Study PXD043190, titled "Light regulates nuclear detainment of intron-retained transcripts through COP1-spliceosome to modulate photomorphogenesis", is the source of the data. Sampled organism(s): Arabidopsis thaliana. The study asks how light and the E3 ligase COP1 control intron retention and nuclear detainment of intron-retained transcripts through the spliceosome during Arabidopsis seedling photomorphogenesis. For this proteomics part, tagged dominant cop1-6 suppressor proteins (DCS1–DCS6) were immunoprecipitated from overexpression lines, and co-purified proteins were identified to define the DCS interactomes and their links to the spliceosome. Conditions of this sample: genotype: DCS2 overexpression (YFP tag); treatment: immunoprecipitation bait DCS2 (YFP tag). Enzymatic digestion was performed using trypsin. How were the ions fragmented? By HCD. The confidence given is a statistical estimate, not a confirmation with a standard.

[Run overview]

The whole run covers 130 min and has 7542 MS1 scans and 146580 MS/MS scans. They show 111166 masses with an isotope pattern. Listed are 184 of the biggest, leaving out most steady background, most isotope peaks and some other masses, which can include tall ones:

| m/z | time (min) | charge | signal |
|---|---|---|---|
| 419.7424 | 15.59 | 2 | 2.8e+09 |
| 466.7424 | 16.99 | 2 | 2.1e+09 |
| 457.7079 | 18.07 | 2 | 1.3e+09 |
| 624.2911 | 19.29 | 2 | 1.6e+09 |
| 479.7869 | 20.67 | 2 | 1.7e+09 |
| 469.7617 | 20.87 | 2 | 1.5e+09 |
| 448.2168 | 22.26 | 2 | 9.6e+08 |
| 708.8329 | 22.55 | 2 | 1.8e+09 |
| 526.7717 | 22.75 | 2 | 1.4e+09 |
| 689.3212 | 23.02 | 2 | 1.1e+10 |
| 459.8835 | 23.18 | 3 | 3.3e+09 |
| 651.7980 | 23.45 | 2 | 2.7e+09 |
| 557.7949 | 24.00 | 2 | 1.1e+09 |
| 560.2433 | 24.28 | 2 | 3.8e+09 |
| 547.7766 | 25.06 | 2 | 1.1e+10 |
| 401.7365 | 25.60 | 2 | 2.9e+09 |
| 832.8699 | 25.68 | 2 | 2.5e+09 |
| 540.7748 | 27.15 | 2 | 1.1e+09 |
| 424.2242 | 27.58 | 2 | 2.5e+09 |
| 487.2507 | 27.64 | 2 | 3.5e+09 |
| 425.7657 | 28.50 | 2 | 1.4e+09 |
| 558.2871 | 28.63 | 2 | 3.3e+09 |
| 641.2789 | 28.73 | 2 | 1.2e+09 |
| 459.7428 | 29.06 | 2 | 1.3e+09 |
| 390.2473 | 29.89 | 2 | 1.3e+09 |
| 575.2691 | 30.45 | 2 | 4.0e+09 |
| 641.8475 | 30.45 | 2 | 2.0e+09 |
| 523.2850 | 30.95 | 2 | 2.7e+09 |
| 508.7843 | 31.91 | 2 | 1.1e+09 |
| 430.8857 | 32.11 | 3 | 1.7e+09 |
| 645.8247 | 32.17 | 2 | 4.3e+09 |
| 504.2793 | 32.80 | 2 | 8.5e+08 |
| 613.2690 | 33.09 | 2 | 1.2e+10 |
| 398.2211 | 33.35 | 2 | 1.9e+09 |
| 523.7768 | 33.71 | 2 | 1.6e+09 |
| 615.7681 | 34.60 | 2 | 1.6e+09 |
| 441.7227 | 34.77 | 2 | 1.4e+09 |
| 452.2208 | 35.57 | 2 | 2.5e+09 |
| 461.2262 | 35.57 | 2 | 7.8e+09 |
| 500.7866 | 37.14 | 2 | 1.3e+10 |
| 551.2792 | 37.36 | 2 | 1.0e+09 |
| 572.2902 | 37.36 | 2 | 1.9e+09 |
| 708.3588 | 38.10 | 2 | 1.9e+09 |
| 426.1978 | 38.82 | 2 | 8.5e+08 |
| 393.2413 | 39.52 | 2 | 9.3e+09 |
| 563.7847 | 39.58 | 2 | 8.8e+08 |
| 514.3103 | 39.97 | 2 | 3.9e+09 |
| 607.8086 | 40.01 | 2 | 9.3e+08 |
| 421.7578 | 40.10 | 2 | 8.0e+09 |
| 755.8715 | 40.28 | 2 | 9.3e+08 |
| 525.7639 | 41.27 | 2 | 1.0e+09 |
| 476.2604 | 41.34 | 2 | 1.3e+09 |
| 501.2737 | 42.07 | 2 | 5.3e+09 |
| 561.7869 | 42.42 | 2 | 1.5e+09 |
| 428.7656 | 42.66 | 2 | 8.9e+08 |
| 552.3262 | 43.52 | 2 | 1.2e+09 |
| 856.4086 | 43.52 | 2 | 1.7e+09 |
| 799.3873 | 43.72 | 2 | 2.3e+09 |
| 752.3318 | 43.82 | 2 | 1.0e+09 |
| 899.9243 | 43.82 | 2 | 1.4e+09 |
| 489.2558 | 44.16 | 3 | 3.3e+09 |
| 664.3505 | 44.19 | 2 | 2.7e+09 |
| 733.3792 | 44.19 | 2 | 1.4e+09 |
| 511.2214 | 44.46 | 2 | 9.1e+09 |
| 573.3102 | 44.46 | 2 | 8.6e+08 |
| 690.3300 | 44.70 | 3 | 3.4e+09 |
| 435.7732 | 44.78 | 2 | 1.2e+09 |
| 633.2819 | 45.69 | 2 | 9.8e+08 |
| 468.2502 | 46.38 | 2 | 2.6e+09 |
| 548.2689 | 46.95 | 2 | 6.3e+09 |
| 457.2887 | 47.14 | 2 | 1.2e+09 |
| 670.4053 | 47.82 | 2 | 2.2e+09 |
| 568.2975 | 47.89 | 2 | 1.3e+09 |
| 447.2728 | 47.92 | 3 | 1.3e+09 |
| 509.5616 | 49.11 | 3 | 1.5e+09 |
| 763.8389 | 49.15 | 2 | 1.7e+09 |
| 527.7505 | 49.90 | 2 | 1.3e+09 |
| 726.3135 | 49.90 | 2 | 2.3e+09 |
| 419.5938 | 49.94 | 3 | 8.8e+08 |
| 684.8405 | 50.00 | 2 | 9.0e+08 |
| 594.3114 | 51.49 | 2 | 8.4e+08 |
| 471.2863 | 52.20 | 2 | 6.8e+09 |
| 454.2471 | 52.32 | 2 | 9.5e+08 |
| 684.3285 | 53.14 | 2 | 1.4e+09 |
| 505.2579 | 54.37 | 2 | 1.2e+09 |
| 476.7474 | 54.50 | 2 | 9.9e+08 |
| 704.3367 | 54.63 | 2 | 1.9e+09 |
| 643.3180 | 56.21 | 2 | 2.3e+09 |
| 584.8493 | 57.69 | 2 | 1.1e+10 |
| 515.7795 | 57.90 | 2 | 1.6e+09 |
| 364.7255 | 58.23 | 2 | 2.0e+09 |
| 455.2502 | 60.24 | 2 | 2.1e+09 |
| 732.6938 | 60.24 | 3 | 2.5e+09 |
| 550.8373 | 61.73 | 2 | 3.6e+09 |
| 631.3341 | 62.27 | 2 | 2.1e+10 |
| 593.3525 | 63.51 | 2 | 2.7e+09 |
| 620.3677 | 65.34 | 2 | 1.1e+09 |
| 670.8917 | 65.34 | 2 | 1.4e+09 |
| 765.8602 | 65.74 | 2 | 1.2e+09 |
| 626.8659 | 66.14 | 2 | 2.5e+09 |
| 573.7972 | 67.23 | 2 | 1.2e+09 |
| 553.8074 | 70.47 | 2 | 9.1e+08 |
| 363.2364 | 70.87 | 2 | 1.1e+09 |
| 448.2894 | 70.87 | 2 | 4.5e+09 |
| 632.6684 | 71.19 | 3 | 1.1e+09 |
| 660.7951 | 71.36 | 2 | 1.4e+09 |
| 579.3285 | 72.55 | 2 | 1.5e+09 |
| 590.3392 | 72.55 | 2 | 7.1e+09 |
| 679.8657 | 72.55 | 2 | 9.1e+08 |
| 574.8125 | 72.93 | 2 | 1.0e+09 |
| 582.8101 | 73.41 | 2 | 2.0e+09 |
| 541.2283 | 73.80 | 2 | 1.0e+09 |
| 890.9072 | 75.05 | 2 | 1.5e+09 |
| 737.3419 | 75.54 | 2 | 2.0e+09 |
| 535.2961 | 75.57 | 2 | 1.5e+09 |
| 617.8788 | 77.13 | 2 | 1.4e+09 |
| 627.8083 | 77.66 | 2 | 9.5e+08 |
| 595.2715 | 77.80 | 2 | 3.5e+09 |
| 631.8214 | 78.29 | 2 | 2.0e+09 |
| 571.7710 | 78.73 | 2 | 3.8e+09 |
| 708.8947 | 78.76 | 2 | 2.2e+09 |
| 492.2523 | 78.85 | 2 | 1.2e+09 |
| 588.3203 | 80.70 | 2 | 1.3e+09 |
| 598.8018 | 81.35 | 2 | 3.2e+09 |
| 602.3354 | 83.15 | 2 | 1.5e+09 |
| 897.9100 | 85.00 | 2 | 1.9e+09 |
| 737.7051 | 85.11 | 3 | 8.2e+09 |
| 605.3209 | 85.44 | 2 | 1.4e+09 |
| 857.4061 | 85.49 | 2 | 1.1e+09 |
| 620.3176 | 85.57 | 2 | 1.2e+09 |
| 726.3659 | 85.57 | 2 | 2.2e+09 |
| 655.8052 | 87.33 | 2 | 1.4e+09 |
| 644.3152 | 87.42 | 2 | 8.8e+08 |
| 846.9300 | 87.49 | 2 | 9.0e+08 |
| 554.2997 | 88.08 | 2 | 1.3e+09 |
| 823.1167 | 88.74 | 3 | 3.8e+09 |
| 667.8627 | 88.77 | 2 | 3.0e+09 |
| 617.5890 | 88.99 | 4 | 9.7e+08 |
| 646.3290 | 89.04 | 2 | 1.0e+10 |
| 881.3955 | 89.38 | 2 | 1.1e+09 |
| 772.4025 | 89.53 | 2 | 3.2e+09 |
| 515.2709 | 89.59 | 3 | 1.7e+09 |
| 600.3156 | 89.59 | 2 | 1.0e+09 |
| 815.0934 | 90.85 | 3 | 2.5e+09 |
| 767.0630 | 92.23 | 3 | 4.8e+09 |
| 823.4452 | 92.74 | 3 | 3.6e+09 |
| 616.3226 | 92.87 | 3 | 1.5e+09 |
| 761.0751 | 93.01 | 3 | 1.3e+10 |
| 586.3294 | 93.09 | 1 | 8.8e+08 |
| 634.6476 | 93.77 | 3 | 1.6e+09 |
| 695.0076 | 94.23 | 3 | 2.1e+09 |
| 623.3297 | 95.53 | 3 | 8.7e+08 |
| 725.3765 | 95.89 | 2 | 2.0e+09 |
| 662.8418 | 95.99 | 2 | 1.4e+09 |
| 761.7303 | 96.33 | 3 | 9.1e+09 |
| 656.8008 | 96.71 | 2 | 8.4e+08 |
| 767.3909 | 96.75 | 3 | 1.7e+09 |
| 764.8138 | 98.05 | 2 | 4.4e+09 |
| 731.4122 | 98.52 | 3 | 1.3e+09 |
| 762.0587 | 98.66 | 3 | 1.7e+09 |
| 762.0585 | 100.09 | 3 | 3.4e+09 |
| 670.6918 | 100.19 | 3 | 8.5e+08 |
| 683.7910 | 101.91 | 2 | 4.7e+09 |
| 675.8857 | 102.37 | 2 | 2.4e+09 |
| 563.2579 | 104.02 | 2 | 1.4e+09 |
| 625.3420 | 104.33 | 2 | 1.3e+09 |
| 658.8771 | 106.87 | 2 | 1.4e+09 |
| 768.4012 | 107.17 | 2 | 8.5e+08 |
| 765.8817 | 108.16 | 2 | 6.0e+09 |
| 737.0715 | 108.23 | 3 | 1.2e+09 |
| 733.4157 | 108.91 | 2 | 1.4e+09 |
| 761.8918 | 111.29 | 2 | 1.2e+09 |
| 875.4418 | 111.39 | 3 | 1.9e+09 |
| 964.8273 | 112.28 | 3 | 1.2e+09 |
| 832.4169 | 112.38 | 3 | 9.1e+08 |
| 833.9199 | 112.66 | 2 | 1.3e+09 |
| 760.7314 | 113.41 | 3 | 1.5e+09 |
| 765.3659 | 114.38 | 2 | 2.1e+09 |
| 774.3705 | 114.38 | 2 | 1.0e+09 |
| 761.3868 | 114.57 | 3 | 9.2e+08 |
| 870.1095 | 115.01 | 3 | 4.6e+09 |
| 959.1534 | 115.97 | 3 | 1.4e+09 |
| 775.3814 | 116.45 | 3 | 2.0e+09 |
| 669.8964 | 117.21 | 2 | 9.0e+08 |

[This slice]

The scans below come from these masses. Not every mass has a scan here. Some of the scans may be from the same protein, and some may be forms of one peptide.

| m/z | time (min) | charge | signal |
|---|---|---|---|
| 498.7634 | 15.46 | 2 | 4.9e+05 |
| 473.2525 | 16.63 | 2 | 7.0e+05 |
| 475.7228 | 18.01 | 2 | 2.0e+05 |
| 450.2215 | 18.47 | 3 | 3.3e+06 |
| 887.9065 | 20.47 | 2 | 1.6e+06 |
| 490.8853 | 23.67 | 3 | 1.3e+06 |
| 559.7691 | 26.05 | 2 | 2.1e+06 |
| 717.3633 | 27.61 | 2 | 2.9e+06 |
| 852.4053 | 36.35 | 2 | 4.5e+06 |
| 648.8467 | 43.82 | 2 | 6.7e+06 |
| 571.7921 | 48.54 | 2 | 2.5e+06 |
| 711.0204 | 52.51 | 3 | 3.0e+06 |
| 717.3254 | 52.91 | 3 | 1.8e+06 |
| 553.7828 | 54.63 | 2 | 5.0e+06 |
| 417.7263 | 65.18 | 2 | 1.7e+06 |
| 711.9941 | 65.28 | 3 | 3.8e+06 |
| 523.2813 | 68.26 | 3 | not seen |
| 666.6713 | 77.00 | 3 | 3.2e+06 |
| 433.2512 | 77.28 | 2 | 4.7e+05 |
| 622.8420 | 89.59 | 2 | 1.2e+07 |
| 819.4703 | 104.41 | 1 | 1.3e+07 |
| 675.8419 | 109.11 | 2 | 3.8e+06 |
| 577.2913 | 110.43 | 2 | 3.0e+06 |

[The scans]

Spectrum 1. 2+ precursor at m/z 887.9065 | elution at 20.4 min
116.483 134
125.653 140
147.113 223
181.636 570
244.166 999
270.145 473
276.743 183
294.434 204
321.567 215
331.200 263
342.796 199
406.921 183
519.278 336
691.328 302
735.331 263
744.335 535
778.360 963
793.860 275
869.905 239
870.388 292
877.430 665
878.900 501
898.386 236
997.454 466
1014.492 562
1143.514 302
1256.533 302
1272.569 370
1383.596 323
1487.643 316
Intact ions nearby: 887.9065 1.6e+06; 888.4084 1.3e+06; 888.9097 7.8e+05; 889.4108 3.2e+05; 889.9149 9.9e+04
Peak assignments: 147.11: y1 +K | 244.17: y2 +P | 331.20: y3 +S | 519.28: y5 +TS | 691.33: y7 +GD | 778.36: y8 +S | 877.43: y9 +V | 1014.49: y10 +H | 1143.51: y11 +E | 1272.57: y12 +E | 1487.64: y14 +SQ | 744.34: y14++ | 793.86: y15++ +V | 898.39: b8 | 997.45: b9 +V | 1256.53: b12 +SGD | 1383.60: y13-NH3 | 735.33: y14-H2O++ | 270.15: b3-H2O | 878.90: prec-H2O++
Best match: STVSQEEHVSGDTSSPK, very high

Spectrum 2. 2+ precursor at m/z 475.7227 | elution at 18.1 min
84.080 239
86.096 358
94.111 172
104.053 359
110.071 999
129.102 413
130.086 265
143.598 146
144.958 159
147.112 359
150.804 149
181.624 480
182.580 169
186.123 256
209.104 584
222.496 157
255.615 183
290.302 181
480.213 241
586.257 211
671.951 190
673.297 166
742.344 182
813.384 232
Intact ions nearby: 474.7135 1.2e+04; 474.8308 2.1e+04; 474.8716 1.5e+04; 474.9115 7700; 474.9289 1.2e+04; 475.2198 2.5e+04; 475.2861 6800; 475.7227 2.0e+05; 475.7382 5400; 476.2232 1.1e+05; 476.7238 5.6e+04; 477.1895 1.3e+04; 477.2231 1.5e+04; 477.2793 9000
Peak assignments: 147.11: y1 +K | 480.21: y4 +DSM | 742.34: y6 +YV | 813.38: y7 +A | 209.10: b2 +HA | 586.26: b5 +YVD | 673.30: b6 +S | 129.10: y1-H2O | 130.09: y1-NH3 | 84.08: Imm-K-NH3 | 104.05: Imm-M | 110.07: Imm-H
Best match: HAYVDSMK, very high

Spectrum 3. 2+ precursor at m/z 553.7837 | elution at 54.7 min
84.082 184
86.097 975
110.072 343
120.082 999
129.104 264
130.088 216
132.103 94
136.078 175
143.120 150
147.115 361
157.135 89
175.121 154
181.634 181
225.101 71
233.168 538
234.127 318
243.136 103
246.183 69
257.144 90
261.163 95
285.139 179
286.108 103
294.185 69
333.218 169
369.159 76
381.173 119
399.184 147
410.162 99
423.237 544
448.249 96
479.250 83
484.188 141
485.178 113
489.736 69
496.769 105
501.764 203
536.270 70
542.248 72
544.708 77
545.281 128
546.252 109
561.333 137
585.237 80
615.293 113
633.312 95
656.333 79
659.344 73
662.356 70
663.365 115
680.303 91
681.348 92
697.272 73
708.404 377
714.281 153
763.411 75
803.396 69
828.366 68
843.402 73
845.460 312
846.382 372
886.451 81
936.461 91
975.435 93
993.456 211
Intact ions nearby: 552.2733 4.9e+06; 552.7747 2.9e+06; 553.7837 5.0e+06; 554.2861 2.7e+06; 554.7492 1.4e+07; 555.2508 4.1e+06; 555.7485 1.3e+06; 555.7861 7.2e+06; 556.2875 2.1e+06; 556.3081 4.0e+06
Peak assignments: 147.12: y1 +K | 246.18: y2 +V | 333.22: y3 +S | 448.25: y4 +D | 561.33: y5 +I | 708.40: y6 +F | 845.46: y7 +H | 423.24: y7++ | 496.77: y8++ +F | 399.18: b3 +NFH | 546.25: b4 +F | 659.34: b5 +I | 129.10: y1-H2O | 130.09: y1-NH3 | 381.17: b3-H2O | 843.40: b7-H2O | 234.13: a2 | 545.28: prec-NH3++ | 233.17: internal-FI-CO | 257.14: internal-FH-CO | 261.16: internal-FI | 285.14: internal-FH | 84.08: Imm-K-NH3 | 86.10: Imm-L/I | 110.07: Imm-H | 120.08: Imm-F
Best match: NFHFIDSVK, very high

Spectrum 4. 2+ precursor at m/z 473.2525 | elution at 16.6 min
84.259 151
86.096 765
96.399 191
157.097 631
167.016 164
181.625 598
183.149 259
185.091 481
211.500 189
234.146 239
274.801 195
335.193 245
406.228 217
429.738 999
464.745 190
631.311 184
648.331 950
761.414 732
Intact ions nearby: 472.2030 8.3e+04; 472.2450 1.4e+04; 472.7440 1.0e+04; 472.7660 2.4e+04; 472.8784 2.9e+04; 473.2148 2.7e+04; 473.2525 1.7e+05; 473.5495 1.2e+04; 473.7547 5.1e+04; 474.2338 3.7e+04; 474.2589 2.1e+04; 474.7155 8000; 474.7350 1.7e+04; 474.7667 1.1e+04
Peak assignments: 234.15: y2 +SK | 335.19: y3 +T | 406.23: y4 +A | 648.33: y6 +NQ | 761.41: y7 +I | 429.74: y8++ +P | 185.09: b2 +SP | 631.31: y6-NH3 | 157.10: a2 | 464.75: prec-NH3++ | 86.10: Imm-L/I
Best match: SPINQATSK, very high

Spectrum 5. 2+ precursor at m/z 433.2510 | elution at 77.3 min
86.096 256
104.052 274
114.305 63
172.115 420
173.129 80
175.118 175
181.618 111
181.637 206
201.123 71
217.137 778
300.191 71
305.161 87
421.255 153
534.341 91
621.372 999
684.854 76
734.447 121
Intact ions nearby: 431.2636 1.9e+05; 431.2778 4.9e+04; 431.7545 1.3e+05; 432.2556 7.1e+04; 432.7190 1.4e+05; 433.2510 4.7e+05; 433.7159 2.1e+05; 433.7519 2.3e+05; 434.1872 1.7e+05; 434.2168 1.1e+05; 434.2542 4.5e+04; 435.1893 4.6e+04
Peak assignments: 175.12: y1 +R | 421.26: y3 +VF | 534.34: y4 +I | 621.37: y5 +S | 734.45: y6 +I | 305.16: y2-NH3 | 217.14: a2 | 173.13: internal-IS-CO | 201.12: internal-IS | 300.19: internal-SIV | 86.10: Imm-L/I | 104.05: Imm-M
Best match: MISIVFR, very high

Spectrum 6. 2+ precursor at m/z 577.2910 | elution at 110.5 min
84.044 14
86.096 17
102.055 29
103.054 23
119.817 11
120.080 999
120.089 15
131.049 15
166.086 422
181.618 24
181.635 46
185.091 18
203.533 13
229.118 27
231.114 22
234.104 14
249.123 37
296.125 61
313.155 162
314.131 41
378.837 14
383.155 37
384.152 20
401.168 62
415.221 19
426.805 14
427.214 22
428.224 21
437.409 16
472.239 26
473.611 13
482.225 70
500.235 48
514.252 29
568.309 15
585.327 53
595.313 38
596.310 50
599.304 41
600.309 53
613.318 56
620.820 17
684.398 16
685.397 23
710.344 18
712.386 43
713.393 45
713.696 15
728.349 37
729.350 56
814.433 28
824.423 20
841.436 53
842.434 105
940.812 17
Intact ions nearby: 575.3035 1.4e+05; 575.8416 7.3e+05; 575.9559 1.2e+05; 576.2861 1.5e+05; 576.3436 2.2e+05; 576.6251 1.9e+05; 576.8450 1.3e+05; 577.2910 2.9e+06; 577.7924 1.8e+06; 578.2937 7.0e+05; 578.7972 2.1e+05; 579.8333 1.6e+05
Peak assignments: 166.09: y1 +F | 313.16: y2 +F | 427.21: b4 | 514.25: b5 +S | 613.32: b6 +V | 712.39: b7 +V | 841.44: b8 +E | 595.31: b6-H2O | 585.33: a6 | 185.09: internal-PS | 229.12: internal-VE | 401.17: internal-PSES | 415.22: internal-ESVV | 500.24: internal-PSESV | 599.30: internal-PSESVV | 84.04: Imm-E-H2O | 86.10: Imm-L/I | 102.06: Imm-E | 120.08: Imm-F
Best match: LPSESVVEFF, very high

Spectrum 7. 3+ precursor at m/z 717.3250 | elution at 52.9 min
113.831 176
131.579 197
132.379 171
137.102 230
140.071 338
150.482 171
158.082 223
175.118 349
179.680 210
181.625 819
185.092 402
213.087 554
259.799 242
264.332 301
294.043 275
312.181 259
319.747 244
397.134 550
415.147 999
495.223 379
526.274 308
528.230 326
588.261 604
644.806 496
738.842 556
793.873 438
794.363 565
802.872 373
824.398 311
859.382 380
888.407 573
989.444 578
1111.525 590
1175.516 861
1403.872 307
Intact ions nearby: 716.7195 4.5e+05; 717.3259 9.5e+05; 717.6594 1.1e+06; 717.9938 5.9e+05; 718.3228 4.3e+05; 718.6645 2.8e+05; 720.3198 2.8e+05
Peak assignments: 175.12: y1 +R | 312.18: y2 +H | 526.27: y4 +DV | 888.41: y7 +TNM(+15.99) | 989.44: y8 +T | 495.22: y8++ | 1175.52: y10 +GE | 588.26: y10++ | 644.81: y11++ +L | 738.84: y13++ +ST | 802.87: y14++ +Q | 824.40: y7-CH4SO | 793.87: y14-H2O++ | 794.36: y14-NH3++ | 213.09: b2-H2O | 415.15: b4-H2O | 528.23: b5-H2O
Best match: ETSDLQSTLGETTNM(+15.99)DVHR, very high

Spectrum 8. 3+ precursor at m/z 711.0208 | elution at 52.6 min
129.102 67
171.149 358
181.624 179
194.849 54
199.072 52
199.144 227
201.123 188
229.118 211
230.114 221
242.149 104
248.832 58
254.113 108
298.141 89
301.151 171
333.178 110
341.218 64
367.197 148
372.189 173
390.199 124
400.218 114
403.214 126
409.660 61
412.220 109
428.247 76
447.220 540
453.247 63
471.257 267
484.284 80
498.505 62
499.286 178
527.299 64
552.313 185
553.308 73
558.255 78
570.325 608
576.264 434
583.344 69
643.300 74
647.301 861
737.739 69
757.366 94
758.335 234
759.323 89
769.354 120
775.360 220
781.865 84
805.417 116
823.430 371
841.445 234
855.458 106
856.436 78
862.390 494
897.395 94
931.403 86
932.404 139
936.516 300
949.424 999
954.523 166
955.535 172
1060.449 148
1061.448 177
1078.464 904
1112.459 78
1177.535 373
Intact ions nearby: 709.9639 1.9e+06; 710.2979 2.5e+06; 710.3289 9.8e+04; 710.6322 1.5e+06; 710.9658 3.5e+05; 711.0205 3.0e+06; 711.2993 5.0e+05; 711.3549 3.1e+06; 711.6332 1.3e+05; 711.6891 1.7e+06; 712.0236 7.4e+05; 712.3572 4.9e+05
Peak assignments: 333.18: y3 +GEK | 390.20: y4 +G | 447.22: y5 +G | 576.26: y6 +E | 647.30: y7 +A | 775.36: y8 +Q | 862.39: y9 +S | 949.42: y10 +S | 1078.46: y11 +E | 1177.54: y12 +V | 199.14: b2 +VV | 428.25: b4 +TQ | 499.29: b5 +A | 570.33: b6 +A | 841.45: b9 +PSS | 954.52: b10 +I | 129.10: y1-H2O | 372.19: y4-H2O | 558.26: y6-H2O | 758.34: y8-NH3 | 931.40: y10-H2O | 932.40: y10-NH3 | 1060.45: y11-H2O | 1061.45: y11-NH3 | 552.31: b6-H2O | 823.43: b9-H2O | 936.52: b10-H2O | 171.15: a2 | 201.12: internal-VT | 229.12: internal-VE | 230.11: internal-TQ | 301.15: internal-TQA | 400.22: internal-VTQA | 955.54: b10 isotope
Best match: VVTQAAPSSIVESSQAEGGGEK, very high

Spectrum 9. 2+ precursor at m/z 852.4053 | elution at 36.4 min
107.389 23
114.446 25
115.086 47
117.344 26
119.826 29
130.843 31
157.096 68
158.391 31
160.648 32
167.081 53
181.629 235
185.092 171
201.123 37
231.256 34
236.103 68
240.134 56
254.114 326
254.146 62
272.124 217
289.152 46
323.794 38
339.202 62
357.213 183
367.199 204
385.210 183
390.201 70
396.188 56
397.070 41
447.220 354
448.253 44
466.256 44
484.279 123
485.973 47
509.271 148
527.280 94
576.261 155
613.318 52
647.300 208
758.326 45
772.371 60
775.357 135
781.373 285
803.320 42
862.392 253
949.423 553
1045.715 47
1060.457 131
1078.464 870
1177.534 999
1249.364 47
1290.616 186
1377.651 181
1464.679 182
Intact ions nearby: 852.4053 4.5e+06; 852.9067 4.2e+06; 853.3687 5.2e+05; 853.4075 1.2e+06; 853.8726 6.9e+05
Compared with scan 8, this peptide measures about 427.24 Da lighter. Recurring here: scan 8's y5, y6, y7, y8, y9, y10, y11 and y12. Moved by the same mass: that scan's b10 to 527.28 (b6 here).
Peak assignments: 390.20: y4 | 447.22: y5 +G | 576.26: y6 +E | 647.30: y7 +A | 775.36: y8 +Q | 862.39: y9 +S | 949.42: y10 +S | 1078.46: y11 +E | 1177.53: y12 +V | 1290.62: y13 +I | 1377.65: y14 +S | 1464.68: y15 +S | 781.37: y16++ +P | 240.13: b3 +AAP | 527.28: b6 +SSI | 758.33: y8-NH3 | 1060.46: y11-H2O | 772.37: y16-H2O++ | 396.19: b5-H2O | 509.27: b6-H2O | 115.09: a2 | 157.10: internal-PS-CO | 167.08: internal-PS-H2O | 185.09: internal-PS | 201.12: internal-SI | 254.11: internal-PSS-H2O | 272.12: internal-PSS | 385.21: internal-PSSI | 484.28: internal-PSSIV | 613.32: internal-PSSIVE
Best match: AAPSSIVESSQAEGGGEK, very high

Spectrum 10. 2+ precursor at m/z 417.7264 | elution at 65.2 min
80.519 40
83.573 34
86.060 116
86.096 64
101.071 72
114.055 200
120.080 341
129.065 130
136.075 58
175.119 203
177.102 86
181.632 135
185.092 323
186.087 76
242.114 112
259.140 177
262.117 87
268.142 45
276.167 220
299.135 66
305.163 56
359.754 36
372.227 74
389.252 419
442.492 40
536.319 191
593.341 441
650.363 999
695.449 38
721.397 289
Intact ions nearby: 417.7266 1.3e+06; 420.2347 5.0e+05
Peak assignments: 175.12: y1 +R | 276.17: y2 +T | 389.25: y3 +L | 536.32: y4 +F | 593.34: y5 +G | 650.36: y6 +G | 721.40: y7 +A | 114.06: b1 +(+42.01)-A | 185.09: b2 +A | 242.11: b3 +G | 299.14: b4 +G | 259.14: y2-NH3 | 372.23: y3-NH3 | 86.06: a1 | 101.07: internal-AG-CO | 129.07: internal-AG | 186.09: internal-AGG | 262.12: internal-GGF | 86.10: Imm-L/I | 120.08: Imm-F
Best match: (+42.01)-AAGGFLTR, very high

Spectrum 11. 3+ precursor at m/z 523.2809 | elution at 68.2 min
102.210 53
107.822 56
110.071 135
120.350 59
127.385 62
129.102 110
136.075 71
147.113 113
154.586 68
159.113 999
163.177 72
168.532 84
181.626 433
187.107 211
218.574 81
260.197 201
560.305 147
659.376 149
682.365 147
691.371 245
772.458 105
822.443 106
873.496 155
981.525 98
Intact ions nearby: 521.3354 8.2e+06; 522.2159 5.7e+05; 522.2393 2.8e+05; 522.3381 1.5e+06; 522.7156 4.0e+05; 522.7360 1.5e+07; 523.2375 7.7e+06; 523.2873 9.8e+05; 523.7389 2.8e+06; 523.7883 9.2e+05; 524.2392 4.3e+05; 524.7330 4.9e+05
Peak assignments: 147.11: y1 +K | 260.20: y2 +I | 560.31: y6 | 659.38: y7 +V | 772.46: y8 +L | 691.37: y13++ | 187.11: b2 +SV | 129.10: y1-H2O | 682.37: y13-H2O++ | 159.11: a2 | 110.07: Imm-H
Best match: SVEELHTLVGGADIK, very high

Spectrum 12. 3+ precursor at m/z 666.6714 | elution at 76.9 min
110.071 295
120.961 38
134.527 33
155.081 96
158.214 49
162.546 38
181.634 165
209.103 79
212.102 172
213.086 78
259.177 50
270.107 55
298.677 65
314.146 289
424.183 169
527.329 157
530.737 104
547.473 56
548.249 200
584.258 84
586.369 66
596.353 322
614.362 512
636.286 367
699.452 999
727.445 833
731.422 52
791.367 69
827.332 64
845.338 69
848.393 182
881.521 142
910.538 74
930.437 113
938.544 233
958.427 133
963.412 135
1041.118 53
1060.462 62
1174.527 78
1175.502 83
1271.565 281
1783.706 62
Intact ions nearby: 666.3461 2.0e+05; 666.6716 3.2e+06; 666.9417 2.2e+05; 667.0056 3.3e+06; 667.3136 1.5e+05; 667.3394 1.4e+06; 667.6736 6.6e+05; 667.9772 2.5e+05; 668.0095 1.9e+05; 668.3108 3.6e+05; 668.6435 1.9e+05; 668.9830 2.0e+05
Peak assignments: 314.15: y3 +HAS | 791.37: y8 | 848.39: y9 +G | 963.41: y10 +D | 1060.46: y11 +P | 530.74: y11++ | 1271.57: y14 +PGG | 636.29: y14++ | 527.33: b5 | 614.36: b6 +S | 727.45: b7 +I | 881.52: b9 +PG | 938.54: b10 +G | 596.35: b6-H2O | 298.68: b6-H2O++ | 586.37: a6 | 699.45: a7 | 155.08: internal-PG | 209.10: internal-HA | 212.10: internal-PGG | 213.09: internal-PD | 270.11: internal-GPD | 424.18: internal-PGGPD | 110.07: Imm-H
Best match: RGSIISIPGGPDGGGSYIHAS, very high

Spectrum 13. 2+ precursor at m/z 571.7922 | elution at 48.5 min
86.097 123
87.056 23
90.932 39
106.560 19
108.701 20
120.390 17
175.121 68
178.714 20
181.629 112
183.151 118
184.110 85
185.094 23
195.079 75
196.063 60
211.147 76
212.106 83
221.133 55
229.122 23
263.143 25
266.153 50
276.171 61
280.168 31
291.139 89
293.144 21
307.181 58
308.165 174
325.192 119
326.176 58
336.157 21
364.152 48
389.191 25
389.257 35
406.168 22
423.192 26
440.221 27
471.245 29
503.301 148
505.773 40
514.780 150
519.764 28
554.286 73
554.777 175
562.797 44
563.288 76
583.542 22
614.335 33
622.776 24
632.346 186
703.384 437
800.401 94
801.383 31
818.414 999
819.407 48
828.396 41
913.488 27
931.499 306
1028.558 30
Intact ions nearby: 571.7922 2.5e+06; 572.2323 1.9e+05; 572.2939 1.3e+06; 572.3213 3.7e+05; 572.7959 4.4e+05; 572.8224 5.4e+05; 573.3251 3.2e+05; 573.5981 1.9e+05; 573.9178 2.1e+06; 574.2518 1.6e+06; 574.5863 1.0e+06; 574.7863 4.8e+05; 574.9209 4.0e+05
Peak assignments: 175.12: y1 +R | 276.17: y2 +T | 389.26: y3 +L | 503.30: y4 +N | 632.35: y5 +E | 703.38: y6 +A | 818.41: y7 +D | 931.50: y8 +L | 1028.56: y9 +P | 514.78: y9++ | 212.11: b2 +NP | 325.19: b3 +L | 440.22: b4 +D | 614.34: y5-H2O | 800.40: y7-H2O | 801.38: y7-NH3 | 913.49: y8-H2O | 505.77: y9-H2O++ | 195.08: b2-NH3 | 307.18: b3-H2O | 308.17: b3-NH3 | 423.19: b4-NH3 | 87.06: a1 | 184.11: a2 | 562.80: prec-H2O++ | 563.29: prec-NH3++ | 183.15: internal-PL-CO | 211.15: internal-PL | 229.12: internal-LD | 326.18: internal-PLD | 86.10: Imm-L/I
Best match: NPLDAENLTR, very high

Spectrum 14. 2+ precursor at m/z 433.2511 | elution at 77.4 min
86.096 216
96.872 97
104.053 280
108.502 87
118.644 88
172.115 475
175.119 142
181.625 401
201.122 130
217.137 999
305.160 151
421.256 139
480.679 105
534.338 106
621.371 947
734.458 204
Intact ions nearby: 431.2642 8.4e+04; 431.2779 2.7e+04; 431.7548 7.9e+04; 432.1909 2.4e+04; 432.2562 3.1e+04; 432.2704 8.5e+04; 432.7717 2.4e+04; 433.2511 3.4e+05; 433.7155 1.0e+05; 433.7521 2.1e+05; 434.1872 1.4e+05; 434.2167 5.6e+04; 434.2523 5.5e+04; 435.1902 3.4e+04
The same precursor as scan 5 and at about the same time. Shared peaks include scan 5's y1, y3, y4, y5 and y6.
Peak assignments: 175.12: y1 +R | 421.26: y3 +VF | 534.34: y4 +I | 621.37: y5 +S | 734.46: y6 +I | 305.16: y2-NH3 | 217.14: a2 | 201.12: internal-IS | 86.10: Imm-L/I | 104.05: Imm-M
Best match: MISIVFR, very high

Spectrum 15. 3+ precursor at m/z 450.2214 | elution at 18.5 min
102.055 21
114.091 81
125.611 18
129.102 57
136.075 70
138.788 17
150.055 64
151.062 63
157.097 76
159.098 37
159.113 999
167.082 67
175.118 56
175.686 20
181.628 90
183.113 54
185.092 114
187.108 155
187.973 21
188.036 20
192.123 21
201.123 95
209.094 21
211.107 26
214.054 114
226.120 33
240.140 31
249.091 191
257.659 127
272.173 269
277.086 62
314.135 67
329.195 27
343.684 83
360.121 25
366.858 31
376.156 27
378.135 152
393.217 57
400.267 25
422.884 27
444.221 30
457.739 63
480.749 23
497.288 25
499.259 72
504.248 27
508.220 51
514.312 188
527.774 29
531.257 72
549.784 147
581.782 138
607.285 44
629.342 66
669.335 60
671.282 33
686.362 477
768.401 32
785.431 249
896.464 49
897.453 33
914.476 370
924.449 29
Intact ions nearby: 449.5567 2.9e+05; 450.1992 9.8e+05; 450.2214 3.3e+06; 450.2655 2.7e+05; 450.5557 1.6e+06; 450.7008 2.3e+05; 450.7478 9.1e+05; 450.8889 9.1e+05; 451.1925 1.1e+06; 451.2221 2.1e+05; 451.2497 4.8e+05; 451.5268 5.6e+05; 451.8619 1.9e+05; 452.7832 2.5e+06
Peak assignments: 175.12: y1 +R | 272.17: y2 +P | 400.27: y3 +K | 514.31: y4 +N | 257.66: y4++ | 629.34: y5 +D | 686.36: y6 +G | 343.68: y6++ | 785.43: y7 +V | 393.22: y7++ | 914.48: y8 +E | 457.74: y8++ | 531.26: y9++ +M(+15.99) | 581.78: y10++ +T | 187.11: b2 +SV | 192.12: y3-NH3++ | 497.29: y4-NH3 | 669.34: y6-NH3 | 768.40: y7-NH3 | 896.46: y8-H2O | 897.45: y8-NH3 | 499.26: y9-CH4SO++ | 549.78: y10-CH4SO++ | 159.11: a2 | 444.22: prec-H2O+++ | 129.10: internal-VG-CO | 157.10: internal-VG | 183.11: internal-VT-H2O | 201.12: internal-VT | 249.09: internal-TM(+15.99) | 277.09: internal-M(+15.99)E | 360.12: internal-TM(+15.99)E-H2O | 376.16: internal-M(+15.99)EV | 378.14: internal-TM(+15.99)E | 102.06: Imm-E
Best match: SVTM(+15.99)EVGDNKPR, very high

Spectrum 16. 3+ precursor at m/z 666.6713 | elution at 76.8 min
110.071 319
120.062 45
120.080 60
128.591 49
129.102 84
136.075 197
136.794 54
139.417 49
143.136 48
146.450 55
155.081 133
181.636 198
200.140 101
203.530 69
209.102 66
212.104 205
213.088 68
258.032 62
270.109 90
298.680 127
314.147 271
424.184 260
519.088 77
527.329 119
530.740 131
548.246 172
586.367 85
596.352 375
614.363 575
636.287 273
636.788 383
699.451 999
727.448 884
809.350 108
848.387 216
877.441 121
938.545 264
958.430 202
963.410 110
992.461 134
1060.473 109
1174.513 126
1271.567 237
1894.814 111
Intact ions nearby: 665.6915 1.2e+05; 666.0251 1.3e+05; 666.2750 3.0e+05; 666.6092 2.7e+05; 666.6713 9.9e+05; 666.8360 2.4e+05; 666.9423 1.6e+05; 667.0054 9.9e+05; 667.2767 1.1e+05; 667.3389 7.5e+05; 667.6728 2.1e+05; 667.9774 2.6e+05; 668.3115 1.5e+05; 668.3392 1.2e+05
Same precursor as scan 12 and at about the same time. Recurring here: scan 12's b10, y3, y9, y10, y11, y11++, y14 and y14++.
Peak assignments: 314.15: y3 +HAS | 848.39: y9 | 963.41: y10 +D | 1060.47: y11 +P | 530.74: y11++ | 1174.51: y13 +GG | 1271.57: y14 +P | 636.29: y14++ | 527.33: b5 | 614.36: b6 +S | 727.45: b7 +I | 938.55: b10 +PGG | 596.35: b6-H2O | 298.68: b6-H2O++ | 586.37: a6 | 699.45: a7 | 155.08: internal-PG | 209.10: internal-HA | 212.10: internal-PGG | 213.09: internal-PD | 270.11: internal-GPD | 424.18: internal-PGGPD | 110.07: Imm-H | 136.08: Imm-Y | 636.79: y14++ isotope
Best match: RGSIISIPGGPDGGGSYIHAS, high

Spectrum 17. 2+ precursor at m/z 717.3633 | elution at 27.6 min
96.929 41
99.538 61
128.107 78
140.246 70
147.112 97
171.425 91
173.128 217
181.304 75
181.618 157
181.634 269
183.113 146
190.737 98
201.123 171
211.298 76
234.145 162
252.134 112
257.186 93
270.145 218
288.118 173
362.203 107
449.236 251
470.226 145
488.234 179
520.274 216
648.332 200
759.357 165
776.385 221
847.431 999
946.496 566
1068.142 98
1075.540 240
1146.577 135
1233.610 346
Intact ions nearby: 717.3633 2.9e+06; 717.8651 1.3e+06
Peak assignments: 147.11: y1 +K | 234.15: y2 +S | 362.20: y3 +Q | 449.24: y4 +S | 520.27: y5 +A | 648.33: y6 +Q | 776.39: y7 +Q | 847.43: y8 +A | 946.50: y9 +V | 1075.54: y10 +E | 1146.58: y11 +A | 1233.61: y12 +S | 201.12: b2 +VT | 488.23: b5 +SAE | 759.36: y7-NH3 | 183.11: b2-H2O | 270.15: b3-H2O | 470.23: b5-H2O | 173.13: a2 | 288.12: internal-SAE
Best match: VTSAEVAQQASQSK, very high

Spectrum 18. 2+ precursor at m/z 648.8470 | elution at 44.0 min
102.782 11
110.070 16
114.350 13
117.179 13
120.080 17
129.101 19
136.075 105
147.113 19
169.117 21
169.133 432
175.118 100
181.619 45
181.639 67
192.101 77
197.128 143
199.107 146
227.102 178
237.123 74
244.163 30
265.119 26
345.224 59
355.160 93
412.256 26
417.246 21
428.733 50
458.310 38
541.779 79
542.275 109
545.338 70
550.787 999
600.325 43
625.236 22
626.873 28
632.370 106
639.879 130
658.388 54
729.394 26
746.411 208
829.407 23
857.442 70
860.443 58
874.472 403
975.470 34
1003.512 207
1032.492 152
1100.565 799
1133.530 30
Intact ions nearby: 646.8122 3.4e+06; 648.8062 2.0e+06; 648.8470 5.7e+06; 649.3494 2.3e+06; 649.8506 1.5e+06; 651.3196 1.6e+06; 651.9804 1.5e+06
Peak assignments: 175.12: y1 +R | 345.22: y3 +GL | 458.31: y4 +L | 545.34: y5 +S | 632.37: y6 +S | 746.41: y7 +N | 874.47: y8 +Q | 1003.51: y9 +E | 1100.57: y10 +P | 550.79: y10++ | 600.33: y11++ +V | 197.13: b2 +PV | 857.44: y8-NH3 | 428.73: y8-H2O++ | 541.78: y10-H2O++ | 542.28: y10-NH3++ | 169.13: a2 | 199.11: internal-PE-CO | 227.10: internal-PE | 355.16: internal-PEQ
Best match: PVPEQNSSLGLR, very high

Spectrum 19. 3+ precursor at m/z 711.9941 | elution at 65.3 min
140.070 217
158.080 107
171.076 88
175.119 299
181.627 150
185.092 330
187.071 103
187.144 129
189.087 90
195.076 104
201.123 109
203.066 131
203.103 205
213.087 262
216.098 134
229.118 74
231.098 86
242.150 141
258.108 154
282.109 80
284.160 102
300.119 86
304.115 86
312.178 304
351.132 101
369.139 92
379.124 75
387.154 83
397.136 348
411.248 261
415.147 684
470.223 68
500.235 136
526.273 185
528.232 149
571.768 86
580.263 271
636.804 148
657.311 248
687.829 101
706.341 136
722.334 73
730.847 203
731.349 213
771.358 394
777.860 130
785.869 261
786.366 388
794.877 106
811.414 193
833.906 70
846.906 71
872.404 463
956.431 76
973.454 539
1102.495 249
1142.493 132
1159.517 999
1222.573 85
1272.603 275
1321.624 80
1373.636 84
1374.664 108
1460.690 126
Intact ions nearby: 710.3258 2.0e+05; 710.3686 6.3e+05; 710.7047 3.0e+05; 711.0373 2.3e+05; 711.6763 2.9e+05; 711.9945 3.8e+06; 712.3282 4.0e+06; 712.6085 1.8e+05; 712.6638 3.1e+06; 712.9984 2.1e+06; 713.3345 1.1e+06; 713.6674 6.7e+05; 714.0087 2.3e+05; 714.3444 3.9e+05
Against scan 7, this peptide measures about 15.99 Da lighter. Recurring here: that scan's y1, y2 and y4. Shifted by that mass, divided by the ion's charge: scan 7's y7 to 872.40, y8 to 973.45, y10 to 1159.52, y10++ to 580.26, y11++ to 636.80.
Peak assignments: 175.12: y1 +R | 312.18: y2 +H | 411.25: y3 +V | 526.27: y4 +D | 657.31: y5 +M | 771.36: y6 +N | 872.40: y7 +T | 973.45: y8 +T | 1102.50: y9 +E | 1159.52: y10 +G | 580.26: y10++ | 1272.60: y11 +L | 636.80: y11++ | 1373.64: y12 +T | 1460.69: y13 +S | 730.85: y13++ | 794.88: y14++ +Q | 231.10: b2 +ET | 956.43: y8-NH3 | 1142.49: y10-NH3 | 722.33: y13-NH3++ | 785.87: y14-H2O++ | 786.37: y14-NH3++ | 213.09: b2-H2O | 300.12: b3-H2O | 415.15: b4-H2O | 528.23: b5-H2O | 203.10: a2 | 171.08: internal-TS-H2O | 187.07: internal-GE | 189.09: internal-TS | 201.12: internal-DL-CO | 203.07: internal-SD | 216.10: internal-QS | 229.12: internal-DL | 242.15: internal-LQ | 304.12: internal-TSD | 731.35: y13++ isotope
Best match: ETSDLQSTLGETTNMDVHR, very high

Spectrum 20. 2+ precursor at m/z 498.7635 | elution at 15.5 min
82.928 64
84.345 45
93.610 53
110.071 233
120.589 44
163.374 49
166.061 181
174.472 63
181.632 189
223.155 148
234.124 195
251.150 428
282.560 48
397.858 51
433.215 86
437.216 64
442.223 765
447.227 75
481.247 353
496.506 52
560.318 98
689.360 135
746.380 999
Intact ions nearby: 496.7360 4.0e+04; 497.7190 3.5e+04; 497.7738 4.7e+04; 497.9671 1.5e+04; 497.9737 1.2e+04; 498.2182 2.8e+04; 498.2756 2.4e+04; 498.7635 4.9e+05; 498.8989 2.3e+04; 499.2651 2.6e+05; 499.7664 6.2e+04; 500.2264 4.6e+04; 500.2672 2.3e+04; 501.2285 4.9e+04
Peak assignments: 447.23: y4 | 560.32: y5 +L | 689.36: y6 +E | 746.38: y7 +G | 442.22: y8++ +H | 251.15: b2 +LH | 437.22: b4 +GE | 433.22: y8-H2O++ | 223.16: a2 | 110.07: Imm-H
Best match: LHGELSNAR, very high

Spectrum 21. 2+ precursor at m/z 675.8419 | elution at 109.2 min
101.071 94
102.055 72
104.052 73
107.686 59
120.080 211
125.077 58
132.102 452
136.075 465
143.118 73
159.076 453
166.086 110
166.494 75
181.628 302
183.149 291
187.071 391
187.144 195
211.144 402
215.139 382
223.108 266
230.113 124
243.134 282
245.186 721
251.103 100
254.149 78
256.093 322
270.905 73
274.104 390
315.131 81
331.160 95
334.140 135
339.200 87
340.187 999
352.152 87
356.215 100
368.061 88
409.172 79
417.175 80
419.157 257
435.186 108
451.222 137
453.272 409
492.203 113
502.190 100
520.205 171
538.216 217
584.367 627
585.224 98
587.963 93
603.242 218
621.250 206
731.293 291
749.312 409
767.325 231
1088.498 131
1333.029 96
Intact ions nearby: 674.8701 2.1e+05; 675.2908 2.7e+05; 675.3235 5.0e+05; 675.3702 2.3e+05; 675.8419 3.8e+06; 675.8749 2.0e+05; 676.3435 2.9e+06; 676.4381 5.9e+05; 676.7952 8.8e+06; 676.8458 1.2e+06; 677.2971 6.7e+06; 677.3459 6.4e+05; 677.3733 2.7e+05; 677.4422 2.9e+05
Peak assignments: 132.10: y1 +L | 245.19: y2 +L | 584.37: y5 +PLE | 187.07: b2 +DA | 274.10: b3 +S | 538.22: b5 +YT | 767.33: b7 +TQ | 356.22: y3-H2O | 256.09: b3-H2O | 419.16: b4-H2O | 520.21: b5-H2O | 621.25: b6-H2O | 749.31: b7-H2O | 1088.50: b10-H2O | 159.08: a2 | 183.15: internal-PL-CO | 211.14: internal-PL | 215.14: internal-LE-CO | 223.11: internal-SY-CO | 230.11: internal-TQ | 243.13: internal-LE | 251.10: internal-SY | 331.16: internal-TTQ | 334.14: internal-SYT-H2O | 340.19: internal-PLE | 352.15: internal-SYT | 453.27: internal-PLEL | 101.07: Imm-Q | 102.06: Imm-E | 136.08: Imm-Y
Best match: DASYTTQPLELL, very high

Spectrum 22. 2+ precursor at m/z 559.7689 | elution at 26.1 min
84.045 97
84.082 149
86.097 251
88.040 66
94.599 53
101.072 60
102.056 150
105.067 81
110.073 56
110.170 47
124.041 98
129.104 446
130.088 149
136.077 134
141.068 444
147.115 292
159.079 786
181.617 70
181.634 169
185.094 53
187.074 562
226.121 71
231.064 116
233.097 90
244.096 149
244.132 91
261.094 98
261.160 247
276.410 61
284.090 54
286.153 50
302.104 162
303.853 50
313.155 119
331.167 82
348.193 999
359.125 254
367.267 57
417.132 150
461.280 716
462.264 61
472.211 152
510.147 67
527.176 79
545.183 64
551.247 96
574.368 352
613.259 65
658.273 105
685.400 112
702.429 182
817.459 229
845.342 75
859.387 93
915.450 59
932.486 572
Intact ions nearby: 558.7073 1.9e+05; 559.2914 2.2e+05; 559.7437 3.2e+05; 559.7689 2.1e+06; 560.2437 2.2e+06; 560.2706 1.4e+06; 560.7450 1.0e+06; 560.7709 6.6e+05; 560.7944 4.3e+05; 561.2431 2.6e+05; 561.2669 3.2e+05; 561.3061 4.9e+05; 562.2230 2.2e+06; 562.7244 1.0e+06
Peak assignments: 147.12: y1 +K | 261.16: y2 +N | 348.19: y3 +S | 461.28: y4 +I | 574.37: y5 +I | 702.43: y6 +Q | 817.46: y7 +D | 932.49: y8 +D | 187.07: b2 +GE | 302.10: b3 +D | 417.13: b4 +D | 658.27: b6 +QI | 129.10: y1-H2O | 130.09: y1-NH3 | 244.13: y2-NH3 | 331.17: y3-NH3 | 685.40: y6-NH3 | 915.45: y8-NH3 | 284.09: b3-H2O | 527.18: b5-H2O | 159.08: a2 | 231.06: internal-DD | 244.10: internal-DQ | 359.13: internal-DDQ | 472.21: internal-DDQI | 84.05: Imm-E-H2O | 84.08: Imm-K-NH3 | 86.10: Imm-L/I | 88.04: Imm-D | 101.07: Imm-Q | 102.06: Imm-E
Best match: GEDDQIISNK, very high

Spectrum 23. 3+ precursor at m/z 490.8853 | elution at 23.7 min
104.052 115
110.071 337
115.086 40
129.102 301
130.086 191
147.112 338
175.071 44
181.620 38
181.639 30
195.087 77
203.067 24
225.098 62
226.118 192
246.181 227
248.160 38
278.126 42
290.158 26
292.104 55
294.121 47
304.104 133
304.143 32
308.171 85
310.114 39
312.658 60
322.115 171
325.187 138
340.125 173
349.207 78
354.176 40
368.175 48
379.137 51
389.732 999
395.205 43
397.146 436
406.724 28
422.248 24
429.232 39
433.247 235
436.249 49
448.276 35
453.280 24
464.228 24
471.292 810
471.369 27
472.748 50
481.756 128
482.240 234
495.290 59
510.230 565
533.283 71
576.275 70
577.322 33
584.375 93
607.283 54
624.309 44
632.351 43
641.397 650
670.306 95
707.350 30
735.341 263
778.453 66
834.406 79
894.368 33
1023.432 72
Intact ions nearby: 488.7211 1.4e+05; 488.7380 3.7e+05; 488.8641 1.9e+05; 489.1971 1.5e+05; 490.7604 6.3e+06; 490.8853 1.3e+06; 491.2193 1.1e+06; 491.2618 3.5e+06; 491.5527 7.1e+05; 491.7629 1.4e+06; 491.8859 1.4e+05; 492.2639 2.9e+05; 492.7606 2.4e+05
Peak assignments: 147.11: y1 +K | 248.16: y2 +T | 349.21: y3 +T | 448.28: y4 +V | 577.32: y5 +E | 576.28: y10++ | 670.31: y12++ +GM | 129.10: y1-H2O | 130.09: y1-NH3 | 104.05: Imm-M
Best match: MGMKEDSDEVTTK, high
Looks chimeric with: DSHGIPQVK, charge 2, m/z 490.76; its peaks: 203.07: b2 | 246.18: y2 | 340.13: b3 | 397.15: b4 | 471.29: y4 | 510.23: b5 | 584.38: y5 | 607.28: b6 | 641.40: y6 | 735.34: b7 | 778.45: y7 | 834.41: b8

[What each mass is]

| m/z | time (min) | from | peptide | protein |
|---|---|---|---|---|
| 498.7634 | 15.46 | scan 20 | LHGELSNAR | F16A14.4 (Q9LMH4) |
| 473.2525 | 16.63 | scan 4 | SPINQATSK | BIG5 |
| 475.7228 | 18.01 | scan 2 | HAYVDSMK | BIG5 |
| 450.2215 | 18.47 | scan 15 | SVTM(+15.99)EVGDNKPR | BIG5 |
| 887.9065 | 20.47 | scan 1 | STVSQEEHVSGDTSSPK | BIG5 |
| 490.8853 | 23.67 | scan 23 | MGMKEDSDEVTTK | BIG5 |
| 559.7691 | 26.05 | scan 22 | GEDDQIISNK | F16A14.4 (Q9LMH4) |
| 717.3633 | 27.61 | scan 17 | VTSAEVAQQASQSK | BIG5 |
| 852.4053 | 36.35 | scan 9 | AAPSSIVESSQAEGGGEK | BIG5 |
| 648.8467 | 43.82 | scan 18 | PVPEQNSSLGLR | MSSP1 |
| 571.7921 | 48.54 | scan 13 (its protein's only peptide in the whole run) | NPLDAENLTR | TOM20-4 (rests on one peptide) |
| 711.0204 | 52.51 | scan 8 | VVTQAAPSSIVESSQAEGGGEK | BIG5 |
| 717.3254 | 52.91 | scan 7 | ETSDLQSTLGETTNM(+15.99)DVHR | BIG5 |
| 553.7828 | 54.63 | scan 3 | NFHFIDSVK | BIG5 |
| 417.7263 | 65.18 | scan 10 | (+42.01)-AAGGFLTR | BIG5 |
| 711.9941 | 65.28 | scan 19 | ETSDLQSTLGETTNMDVHR | BIG5 |
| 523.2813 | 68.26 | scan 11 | SVEELHTLVGGADIK | BIG5 |
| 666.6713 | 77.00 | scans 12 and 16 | RGSIISIPGGPDGGGSYIHAS | MSSP1 |
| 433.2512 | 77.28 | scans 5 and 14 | MISIVFR | BIG5 |
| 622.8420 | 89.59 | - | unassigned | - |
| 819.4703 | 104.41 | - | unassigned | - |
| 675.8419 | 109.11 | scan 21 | DASYTTQPLELL | BIG5 |
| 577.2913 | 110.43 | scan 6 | LPSESVVEFF | BIG5 |

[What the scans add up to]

- Scans 1, 2, 3, 4, 5, 6, 7, 8, 9, 10, 11, 14, 15, 17, 19, 21 and 23: 15 peptides of Brefeldin A-inhibited guanine nucleotide-exchange protein 5 (BIG5, F4IXW2). These scans cover residues 2-9, 39-60, 71-84, 213-221, 227-233, 244-260, 290-304, 348-360, 383-391, 645-652, 852-863, 989-998, 1382-1393 and 1657-1675 of its 1739 residues.
- Scans 12, 16 and 18: 2 peptides of Monosaccharide-sensing protein 1 (MSSP1, Q96290). These scans cover residues 271-282 and 448-468 of its 734 residues.
- Scans 20 and 22: 2 peptides of F16A14.4 (Q9LMH4). These scans cover residues 571-580 and 585-593 of its 633 residues.